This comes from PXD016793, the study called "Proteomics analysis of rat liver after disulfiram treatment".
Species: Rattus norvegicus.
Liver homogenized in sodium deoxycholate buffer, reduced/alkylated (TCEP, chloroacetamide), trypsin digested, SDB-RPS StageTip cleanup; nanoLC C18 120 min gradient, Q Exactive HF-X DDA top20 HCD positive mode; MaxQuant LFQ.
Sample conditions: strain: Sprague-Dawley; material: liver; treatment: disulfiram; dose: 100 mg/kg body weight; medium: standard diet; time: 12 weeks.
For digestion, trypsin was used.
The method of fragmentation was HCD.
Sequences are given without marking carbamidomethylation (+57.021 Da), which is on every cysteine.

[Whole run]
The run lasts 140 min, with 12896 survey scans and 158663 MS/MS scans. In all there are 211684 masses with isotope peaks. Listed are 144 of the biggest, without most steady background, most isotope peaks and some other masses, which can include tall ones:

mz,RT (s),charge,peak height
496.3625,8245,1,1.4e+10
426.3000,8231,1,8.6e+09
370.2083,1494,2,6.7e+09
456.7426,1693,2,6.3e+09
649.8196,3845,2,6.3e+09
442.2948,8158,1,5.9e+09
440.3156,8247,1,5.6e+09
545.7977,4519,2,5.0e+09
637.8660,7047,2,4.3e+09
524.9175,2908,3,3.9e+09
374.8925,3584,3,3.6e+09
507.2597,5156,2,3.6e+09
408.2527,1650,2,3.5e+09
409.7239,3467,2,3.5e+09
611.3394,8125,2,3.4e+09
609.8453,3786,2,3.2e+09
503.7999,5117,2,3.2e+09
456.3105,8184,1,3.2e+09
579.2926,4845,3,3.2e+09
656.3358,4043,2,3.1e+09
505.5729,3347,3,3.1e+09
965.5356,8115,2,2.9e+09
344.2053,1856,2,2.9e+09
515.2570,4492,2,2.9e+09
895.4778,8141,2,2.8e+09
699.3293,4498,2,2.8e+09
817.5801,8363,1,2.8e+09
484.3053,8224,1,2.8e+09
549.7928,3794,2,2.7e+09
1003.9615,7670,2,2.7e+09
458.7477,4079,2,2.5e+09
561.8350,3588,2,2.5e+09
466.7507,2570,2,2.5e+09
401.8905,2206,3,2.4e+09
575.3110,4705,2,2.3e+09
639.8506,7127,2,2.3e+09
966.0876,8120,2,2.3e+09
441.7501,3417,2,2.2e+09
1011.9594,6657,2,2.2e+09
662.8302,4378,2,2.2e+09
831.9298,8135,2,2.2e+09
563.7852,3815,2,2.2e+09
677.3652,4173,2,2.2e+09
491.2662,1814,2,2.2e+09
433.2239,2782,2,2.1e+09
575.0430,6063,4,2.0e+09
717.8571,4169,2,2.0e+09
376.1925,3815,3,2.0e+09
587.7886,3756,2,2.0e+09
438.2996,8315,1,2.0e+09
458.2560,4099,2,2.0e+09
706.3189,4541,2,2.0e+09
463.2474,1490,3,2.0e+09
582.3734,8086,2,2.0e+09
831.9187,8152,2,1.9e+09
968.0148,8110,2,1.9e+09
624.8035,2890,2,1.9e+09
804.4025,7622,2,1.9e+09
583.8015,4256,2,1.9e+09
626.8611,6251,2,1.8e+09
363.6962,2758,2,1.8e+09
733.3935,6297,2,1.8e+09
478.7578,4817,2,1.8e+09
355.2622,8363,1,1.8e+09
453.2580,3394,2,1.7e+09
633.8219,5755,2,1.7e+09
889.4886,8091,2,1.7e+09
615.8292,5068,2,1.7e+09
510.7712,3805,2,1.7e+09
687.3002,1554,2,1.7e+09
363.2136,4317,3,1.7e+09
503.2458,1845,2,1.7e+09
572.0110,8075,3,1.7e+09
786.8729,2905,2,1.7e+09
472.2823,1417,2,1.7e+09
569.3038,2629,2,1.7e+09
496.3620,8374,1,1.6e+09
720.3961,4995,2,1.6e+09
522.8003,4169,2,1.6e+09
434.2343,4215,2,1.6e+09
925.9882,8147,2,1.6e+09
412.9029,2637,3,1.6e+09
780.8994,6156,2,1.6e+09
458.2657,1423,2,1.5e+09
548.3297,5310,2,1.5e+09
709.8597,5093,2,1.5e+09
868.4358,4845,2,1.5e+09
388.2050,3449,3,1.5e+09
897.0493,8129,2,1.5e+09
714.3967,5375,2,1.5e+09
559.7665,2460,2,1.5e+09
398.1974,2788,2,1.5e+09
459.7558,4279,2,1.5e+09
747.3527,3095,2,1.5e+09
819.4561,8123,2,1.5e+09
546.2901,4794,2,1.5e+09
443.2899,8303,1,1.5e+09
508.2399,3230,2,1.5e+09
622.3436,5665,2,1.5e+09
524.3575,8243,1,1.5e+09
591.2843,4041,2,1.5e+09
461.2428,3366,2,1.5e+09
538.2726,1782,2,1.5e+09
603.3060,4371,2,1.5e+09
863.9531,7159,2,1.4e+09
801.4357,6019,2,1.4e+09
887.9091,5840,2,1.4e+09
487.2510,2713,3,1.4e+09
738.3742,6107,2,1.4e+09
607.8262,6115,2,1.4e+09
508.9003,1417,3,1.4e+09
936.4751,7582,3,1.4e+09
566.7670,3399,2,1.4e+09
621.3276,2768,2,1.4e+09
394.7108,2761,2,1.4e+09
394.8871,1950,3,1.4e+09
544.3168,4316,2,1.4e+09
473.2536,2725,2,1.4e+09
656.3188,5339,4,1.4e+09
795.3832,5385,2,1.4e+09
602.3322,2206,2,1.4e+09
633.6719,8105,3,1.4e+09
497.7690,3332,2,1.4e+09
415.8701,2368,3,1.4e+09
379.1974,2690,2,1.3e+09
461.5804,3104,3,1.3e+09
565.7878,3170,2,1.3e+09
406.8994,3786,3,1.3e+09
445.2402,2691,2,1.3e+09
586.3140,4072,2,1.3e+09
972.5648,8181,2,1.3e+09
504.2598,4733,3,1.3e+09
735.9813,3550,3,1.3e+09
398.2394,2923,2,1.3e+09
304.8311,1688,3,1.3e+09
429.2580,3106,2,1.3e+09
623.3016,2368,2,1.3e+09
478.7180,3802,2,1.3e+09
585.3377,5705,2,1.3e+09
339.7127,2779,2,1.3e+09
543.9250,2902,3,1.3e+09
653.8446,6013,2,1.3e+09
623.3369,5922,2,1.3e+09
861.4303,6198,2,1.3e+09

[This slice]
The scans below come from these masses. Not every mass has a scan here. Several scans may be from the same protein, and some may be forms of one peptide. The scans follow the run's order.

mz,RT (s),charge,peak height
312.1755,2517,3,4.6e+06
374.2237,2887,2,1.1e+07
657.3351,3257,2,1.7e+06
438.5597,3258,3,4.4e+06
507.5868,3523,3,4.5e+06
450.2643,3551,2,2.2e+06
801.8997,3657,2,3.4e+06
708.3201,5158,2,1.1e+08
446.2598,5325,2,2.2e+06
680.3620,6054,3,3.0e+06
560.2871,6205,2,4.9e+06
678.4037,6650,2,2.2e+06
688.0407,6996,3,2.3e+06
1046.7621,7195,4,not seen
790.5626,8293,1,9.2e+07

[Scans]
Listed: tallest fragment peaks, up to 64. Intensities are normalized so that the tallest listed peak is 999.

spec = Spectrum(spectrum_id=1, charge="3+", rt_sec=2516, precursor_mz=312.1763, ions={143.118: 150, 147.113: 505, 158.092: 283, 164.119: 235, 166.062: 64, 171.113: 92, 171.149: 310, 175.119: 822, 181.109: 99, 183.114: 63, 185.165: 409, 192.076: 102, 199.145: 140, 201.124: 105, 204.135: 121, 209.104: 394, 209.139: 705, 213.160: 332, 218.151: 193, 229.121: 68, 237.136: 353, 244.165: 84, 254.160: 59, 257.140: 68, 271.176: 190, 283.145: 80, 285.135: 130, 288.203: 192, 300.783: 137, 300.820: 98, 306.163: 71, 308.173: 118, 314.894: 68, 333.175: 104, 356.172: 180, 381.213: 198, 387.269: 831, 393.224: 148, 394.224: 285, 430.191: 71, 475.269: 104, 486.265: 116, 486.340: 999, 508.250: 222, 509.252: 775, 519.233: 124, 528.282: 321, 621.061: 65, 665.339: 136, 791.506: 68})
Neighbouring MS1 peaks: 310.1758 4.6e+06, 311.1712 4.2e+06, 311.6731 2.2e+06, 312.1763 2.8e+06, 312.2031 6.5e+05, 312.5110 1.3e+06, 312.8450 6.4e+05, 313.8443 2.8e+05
What each peak is:
y1+ 147.113
a2+ 171.149
b2+ 199.145
y2-NH3+ 201.124
y2+ 218.151
y5++ 333.175
y3+ 381.213
y4+ 528.282
y5+ 665.339
Proposed peptide: VVAHFYAK (0.99)

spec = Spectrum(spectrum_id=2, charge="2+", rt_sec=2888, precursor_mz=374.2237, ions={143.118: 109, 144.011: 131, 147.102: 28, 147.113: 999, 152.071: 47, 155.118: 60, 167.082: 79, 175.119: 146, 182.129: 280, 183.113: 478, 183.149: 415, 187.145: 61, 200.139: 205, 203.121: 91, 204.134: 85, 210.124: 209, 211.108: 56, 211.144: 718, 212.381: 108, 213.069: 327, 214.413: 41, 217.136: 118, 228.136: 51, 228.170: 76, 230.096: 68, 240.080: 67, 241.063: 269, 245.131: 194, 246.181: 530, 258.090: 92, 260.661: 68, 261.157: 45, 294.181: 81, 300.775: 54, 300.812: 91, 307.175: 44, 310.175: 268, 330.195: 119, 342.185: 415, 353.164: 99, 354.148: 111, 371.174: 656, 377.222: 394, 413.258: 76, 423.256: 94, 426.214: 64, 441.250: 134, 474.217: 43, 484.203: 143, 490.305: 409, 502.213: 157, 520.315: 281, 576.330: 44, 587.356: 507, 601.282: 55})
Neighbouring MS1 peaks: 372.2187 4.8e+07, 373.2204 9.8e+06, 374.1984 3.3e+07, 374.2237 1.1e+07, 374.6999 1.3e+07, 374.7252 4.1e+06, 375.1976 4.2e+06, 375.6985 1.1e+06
What each peak is: no ion series assigned
Proposed peptide: no peptide assigned

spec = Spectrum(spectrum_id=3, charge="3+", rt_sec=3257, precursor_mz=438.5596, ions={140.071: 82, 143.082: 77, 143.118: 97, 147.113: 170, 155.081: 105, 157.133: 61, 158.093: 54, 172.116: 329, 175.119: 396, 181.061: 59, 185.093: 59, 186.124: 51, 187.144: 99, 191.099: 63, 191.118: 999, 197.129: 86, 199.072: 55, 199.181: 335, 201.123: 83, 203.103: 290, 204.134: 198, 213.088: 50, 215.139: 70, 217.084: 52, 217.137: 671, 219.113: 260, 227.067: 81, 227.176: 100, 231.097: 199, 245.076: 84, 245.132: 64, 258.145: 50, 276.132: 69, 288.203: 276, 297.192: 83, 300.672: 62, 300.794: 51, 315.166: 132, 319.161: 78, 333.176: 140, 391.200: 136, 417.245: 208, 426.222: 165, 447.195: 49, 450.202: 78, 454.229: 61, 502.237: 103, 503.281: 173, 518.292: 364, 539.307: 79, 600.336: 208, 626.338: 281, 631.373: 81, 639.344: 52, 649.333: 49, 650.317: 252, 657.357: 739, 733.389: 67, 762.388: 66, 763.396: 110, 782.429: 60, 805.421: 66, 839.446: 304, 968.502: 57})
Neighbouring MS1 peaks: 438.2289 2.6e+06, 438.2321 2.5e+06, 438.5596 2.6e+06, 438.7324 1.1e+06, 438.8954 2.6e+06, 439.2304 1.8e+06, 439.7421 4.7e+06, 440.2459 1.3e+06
What each peak is:
y1-NH3+ 158.093
y1+ 175.119
a2+ 217.137
b2+ 245.132
int. SIN 315.166
y3+ 426.222
y4+ 539.307
y5+ 626.338
y7+ 782.429
y8+ 839.446
y9+ 968.502
Proposed peptide: MITEGGVSINHR (0.99)

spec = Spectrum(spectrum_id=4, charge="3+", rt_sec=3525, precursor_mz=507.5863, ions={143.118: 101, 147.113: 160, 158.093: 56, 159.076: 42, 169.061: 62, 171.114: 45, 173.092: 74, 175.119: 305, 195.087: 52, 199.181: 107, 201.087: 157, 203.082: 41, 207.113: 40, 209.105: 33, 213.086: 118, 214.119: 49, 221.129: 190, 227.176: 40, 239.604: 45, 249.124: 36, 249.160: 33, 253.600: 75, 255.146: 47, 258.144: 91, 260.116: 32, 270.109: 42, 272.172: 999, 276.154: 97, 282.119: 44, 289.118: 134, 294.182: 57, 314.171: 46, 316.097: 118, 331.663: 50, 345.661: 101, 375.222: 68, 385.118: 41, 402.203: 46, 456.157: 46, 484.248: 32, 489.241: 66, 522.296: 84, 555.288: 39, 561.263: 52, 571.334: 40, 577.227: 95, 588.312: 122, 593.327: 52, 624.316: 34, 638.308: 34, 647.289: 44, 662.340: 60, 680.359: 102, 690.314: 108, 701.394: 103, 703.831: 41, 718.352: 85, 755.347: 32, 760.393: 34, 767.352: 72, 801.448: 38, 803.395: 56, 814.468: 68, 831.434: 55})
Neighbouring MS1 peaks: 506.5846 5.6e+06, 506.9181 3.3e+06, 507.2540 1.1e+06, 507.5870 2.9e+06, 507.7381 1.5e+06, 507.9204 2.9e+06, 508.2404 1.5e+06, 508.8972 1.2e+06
What each peak is:
y1-NH3+ 158.093
y1+ 175.119
int. LL-CO 199.181
b2+ 209.105
int. PD 213.086
int. LL 227.176
b4++ 253.600
y2-NH3+ 255.146
y2+ 272.172
b5++ 289.118
b6++ 345.661
b7++ 402.203
y4+ 484.248
y5+ 555.288
b5+ 577.227
b6+ 690.314
y6+ 718.352
b7+ 803.395
y7+ 831.434
Proposed peptide: HACHALLYAPDPR (0.99)
Likely co-fragmented peptide: AELLVEQGR (2+, m/z 507.78): b2+ 201.087, b3+ 314.171, y4+ 489.241, y5+ 588.312, y6+ 701.394

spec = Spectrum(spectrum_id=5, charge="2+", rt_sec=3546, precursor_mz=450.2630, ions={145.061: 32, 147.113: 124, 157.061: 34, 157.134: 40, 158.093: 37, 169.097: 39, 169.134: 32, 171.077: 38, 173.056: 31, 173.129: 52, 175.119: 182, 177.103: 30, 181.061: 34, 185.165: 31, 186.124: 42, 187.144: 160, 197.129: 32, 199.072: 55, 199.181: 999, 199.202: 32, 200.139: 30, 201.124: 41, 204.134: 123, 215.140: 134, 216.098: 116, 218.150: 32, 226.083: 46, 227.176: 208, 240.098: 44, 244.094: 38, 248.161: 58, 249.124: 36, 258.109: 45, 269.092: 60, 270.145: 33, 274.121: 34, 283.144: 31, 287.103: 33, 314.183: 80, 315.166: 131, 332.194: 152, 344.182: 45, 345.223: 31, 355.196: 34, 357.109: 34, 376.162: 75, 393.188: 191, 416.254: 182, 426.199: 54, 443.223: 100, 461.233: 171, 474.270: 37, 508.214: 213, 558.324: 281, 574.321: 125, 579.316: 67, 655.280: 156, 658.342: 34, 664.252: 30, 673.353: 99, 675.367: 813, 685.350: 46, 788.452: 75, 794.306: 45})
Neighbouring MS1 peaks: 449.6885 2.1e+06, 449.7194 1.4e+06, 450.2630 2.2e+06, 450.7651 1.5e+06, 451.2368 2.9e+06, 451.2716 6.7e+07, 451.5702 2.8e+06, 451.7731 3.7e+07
What each peak is:
y1+ 147.113
y2-H2O+ 186.124
a2+ 199.181
y2+ 204.134
b2+ 227.176
int. GTVG 315.166
int. PGTV 355.196
y6+ 558.324
b6-H2O+ 579.316
y7+ 673.353
Proposed peptide: LLDPGTVGK (0.95)

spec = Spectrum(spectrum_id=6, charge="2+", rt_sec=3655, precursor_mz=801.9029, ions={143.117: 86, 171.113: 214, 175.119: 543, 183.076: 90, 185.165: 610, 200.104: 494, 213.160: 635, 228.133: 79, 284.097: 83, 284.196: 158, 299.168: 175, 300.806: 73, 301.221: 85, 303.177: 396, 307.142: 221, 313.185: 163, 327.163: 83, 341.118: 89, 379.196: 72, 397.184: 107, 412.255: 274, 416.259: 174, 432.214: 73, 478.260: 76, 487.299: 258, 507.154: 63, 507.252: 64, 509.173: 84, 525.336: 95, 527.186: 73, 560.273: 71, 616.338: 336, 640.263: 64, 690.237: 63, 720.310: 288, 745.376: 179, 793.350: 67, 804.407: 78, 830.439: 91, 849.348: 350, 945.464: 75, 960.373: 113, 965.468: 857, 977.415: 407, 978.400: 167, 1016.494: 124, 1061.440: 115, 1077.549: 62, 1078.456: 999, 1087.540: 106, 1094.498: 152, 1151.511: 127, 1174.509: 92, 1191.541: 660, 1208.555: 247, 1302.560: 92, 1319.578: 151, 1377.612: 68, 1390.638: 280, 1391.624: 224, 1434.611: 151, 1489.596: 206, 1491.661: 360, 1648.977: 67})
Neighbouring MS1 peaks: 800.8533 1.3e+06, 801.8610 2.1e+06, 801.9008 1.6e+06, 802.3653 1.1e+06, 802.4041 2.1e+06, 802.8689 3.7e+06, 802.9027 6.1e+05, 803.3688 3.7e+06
What each peak is:
int. VA-CO 143.117
int. VA 171.113
y1+ 175.119
a2+ 185.165
int. AQ 200.104
b2+ 213.160
b3+ 284.196
int. VAQ 299.168
y2+ 303.177
int. AQL 313.185
b4+ 412.255
y3+ 432.214
b5+ 525.336
y4+ 560.273
y5+ 720.310
y6+ 849.348
y7-NH3+ 960.373
y7+ 977.415
y8-NH3+ 1061.440
y8+ 1078.456
y9-NH3+ 1174.509
y9+ 1191.541
y10-NH3+ 1302.560
y10+ 1319.578
y11+ 1390.638
Proposed peptide: LVAQLTQECQEQR (0.99)

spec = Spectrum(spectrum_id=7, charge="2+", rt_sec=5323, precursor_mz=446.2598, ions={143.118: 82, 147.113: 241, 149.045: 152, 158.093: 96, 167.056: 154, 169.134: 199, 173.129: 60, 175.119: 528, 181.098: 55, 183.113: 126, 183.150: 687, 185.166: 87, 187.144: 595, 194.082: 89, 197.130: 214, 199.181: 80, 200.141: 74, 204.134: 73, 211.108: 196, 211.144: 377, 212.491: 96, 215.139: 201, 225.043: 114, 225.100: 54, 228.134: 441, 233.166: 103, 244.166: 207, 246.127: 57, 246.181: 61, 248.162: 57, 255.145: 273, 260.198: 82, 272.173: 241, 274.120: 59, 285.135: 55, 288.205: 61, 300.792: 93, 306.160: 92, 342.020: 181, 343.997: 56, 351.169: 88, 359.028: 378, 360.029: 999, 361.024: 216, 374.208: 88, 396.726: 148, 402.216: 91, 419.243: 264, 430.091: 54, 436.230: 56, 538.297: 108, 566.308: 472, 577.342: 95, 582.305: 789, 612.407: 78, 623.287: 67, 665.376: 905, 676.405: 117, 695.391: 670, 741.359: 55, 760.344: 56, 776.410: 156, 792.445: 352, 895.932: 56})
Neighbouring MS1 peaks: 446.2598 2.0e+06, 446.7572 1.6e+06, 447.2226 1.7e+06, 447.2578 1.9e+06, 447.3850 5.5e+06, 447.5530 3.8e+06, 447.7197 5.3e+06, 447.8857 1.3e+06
What each peak is:
y1-NH3+ 158.093
a2+ 169.134
y1+ 175.119
b2+ 197.130
y2+ 306.160
int. PLY 374.208
y6++ 396.726
y3-NH3+ 402.216
y3+ 419.243
y4+ 582.305
y5+ 695.391
y6+ 792.445
Proposed peptide: VPLYIMR (0.99)

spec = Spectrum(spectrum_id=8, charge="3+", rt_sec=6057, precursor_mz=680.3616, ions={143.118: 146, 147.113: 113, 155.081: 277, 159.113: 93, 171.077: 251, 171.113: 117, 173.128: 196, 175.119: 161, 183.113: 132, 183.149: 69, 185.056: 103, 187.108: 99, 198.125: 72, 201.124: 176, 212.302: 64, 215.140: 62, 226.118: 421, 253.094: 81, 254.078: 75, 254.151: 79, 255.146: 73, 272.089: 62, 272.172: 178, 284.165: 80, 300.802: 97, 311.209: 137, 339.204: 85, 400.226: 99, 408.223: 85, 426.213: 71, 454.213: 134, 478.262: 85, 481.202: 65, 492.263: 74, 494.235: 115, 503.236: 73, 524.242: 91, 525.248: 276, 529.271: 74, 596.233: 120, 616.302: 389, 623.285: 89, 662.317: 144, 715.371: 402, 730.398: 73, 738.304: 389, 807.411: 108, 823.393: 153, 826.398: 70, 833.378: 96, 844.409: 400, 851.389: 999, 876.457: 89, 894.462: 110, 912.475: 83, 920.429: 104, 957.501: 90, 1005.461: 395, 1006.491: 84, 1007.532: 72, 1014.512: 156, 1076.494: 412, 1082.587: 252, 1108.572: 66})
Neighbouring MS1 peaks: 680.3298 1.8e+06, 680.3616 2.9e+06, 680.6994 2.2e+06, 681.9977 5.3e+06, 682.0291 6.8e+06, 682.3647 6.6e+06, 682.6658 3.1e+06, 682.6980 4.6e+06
What each peak is:
a2+ 159.113
y1+ 175.119
b2+ 187.108
y2-NH3+ 255.146
y2+ 272.172
y3+ 400.226
b5-H2O+ 492.263
y4+ 529.271
y5+ 616.302
y6+ 715.371
y7-H2O+ 826.398
y7+ 844.409
b9-H2O+ 894.462
b9+ 912.475
y8+ 957.501
b10-H2O+ 1007.532
y9+ 1014.512
b11+ 1082.587
Proposed peptide: SVVSHSLTTLGIEVSEQPR (0.99)

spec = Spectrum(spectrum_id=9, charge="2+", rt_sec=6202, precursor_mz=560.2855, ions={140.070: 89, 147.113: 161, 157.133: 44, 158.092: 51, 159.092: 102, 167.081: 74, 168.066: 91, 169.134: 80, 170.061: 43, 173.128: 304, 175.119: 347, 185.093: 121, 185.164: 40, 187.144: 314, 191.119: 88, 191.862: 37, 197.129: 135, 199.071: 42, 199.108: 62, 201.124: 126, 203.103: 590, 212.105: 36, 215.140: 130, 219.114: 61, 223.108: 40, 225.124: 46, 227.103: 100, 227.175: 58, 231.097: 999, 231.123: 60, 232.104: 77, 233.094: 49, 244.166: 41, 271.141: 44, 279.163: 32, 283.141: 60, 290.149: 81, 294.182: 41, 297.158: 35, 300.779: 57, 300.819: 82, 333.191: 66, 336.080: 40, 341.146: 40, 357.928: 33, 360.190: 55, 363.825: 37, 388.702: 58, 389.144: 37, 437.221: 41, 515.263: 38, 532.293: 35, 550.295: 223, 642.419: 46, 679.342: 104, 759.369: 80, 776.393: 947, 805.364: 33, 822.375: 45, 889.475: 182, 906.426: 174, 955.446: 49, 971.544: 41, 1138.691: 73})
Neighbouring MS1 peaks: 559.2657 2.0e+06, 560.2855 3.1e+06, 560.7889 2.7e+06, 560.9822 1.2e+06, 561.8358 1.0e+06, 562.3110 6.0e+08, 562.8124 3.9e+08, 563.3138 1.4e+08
What each peak is:
y1-NH3+ 158.092
y1+ 175.119
int. PE-CO 199.108
a2+ 203.103
int. PE 227.103
b2+ 231.097
y2+ 290.149
y6++ 388.702
y3+ 437.221
y4-H2O+ 532.293
y4+ 550.295
y5+ 679.342
y6-NH3+ 759.369
y6+ 776.393
y7+ 889.475
Proposed peptide: TELPELFDR (0.99)

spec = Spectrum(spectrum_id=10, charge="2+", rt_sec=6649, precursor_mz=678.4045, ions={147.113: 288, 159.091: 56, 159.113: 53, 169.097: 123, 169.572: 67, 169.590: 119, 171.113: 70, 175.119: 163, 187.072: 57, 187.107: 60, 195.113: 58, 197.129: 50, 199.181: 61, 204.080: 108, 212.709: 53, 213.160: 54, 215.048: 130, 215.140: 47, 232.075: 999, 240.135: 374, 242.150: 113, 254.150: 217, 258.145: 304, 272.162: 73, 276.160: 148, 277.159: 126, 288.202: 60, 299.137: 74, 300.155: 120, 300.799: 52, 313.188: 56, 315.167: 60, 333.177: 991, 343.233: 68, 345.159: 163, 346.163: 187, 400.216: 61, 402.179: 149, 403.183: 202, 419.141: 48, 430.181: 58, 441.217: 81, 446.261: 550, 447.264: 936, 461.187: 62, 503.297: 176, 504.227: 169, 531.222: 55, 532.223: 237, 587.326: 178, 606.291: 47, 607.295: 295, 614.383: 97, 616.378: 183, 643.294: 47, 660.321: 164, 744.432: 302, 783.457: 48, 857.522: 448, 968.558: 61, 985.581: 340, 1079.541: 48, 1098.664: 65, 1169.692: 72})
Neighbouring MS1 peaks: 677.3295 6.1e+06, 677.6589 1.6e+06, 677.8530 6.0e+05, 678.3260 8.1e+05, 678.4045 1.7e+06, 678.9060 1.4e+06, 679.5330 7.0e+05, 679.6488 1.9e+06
What each peak is:
a2+ 159.113
b2-H2O+ 169.097
y1+ 175.119
b2+ 187.107
b3-H2O+ 240.135
int. SAL-H2O 254.150
b3+ 258.145
int. SAL 272.162
y2+ 288.202
int. ALQ 313.188
int. SALQ 400.216
y4+ 503.297
y5+ 616.378
y6+ 744.432
y7+ 857.522
y8-NH3+ 968.558
y8+ 985.581
y9+ 1098.664
y10+ 1169.692
Proposed peptide: VSALQLQLSQLR (0.99)

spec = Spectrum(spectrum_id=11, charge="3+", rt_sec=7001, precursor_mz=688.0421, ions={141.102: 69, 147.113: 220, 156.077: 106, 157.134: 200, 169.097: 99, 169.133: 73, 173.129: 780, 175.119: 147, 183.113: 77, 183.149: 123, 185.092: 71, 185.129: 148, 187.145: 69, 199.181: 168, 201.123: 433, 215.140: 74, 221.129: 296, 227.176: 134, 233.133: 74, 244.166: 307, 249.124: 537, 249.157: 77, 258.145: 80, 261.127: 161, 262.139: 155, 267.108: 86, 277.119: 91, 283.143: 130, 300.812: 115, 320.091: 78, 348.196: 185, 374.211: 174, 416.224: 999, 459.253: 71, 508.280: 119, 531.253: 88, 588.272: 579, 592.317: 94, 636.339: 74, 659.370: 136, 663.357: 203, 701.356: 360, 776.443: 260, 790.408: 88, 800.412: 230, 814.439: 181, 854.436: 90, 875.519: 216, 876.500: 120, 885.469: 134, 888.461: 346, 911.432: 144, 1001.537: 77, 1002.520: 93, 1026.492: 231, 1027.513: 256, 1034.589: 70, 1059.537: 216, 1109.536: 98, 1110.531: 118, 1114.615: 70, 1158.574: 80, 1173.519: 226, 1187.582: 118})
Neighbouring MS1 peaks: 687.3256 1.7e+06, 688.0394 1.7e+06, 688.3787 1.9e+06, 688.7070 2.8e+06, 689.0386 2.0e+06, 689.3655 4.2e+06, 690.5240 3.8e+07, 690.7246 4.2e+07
What each peak is:
y1+ 175.119
y4+ 416.224
y5+ 531.253
y6+ 588.272
b6+ 592.317
b7+ 663.357
y7+ 701.356
b8+ 776.443
y8+ 814.439
b9+ 875.519
y9+ 885.469
b12-NH3+ 1059.537
y13+ 1187.582
Proposed peptide: AGHNVIALVGGSTALLGDPSGR (0.99)

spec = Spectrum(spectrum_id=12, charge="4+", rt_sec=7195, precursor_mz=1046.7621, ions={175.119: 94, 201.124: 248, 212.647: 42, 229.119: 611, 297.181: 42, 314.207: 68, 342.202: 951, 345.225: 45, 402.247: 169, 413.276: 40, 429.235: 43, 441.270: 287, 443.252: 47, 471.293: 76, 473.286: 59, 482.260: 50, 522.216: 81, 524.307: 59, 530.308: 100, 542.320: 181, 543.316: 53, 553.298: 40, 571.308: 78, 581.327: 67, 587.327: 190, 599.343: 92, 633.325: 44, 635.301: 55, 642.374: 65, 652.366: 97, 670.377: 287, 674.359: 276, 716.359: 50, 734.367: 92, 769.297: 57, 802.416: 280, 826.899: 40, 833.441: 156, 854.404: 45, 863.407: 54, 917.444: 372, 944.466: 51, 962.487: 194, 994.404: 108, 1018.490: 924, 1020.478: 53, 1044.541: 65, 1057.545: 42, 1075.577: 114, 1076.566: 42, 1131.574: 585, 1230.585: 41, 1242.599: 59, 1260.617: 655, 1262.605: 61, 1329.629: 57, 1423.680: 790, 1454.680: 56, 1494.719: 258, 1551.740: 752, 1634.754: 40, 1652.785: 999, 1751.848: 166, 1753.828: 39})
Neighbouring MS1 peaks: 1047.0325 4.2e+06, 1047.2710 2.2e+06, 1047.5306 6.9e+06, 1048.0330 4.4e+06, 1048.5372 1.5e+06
What each peak is: no ion series assigned
Proposed peptide: no confident match

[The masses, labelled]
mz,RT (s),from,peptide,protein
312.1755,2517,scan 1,VVAHFYAK,Nudt16
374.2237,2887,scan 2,unassigned,-
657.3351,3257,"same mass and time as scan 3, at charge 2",MITEGGVSINHR,Yars2
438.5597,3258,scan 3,MITEGGVSINHR,Yars2
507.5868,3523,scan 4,HACHALLYAPDPR,Nudt16
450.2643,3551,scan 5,LLDPGTVGK,Nudt16
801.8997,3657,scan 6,LVAQLTQECQEQR,Plcb3
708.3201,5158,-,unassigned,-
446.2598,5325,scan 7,VPLYIMR,Nudt16
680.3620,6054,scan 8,SVVSHSLTTLGIEVSEQPR,Tmpo
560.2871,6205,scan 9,TELPELFDR,Yars2
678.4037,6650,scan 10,VSALQLQLSQLR,Rufy1
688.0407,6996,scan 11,AGHNVIALVGGSTALLGDPSGR,Yars2
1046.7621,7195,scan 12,unassigned,-
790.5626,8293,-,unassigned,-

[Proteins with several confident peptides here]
- Scans 1, 4, 5 and 7: 4 peptides of U8 snoRNA-decapping enzyme (Nudt16, G3V7P6). These scans cover residues 44-56, 129-136, 166-172 and 203-211 of its 218 residues.
- Scans 3, 9 and 11: 3 peptides of Tyrosine--tRNA ligase, mitochondrial (Yars2, Q5I0L3). These scans cover residues 53-61, 98-119 and 422-433 of its 471 residues.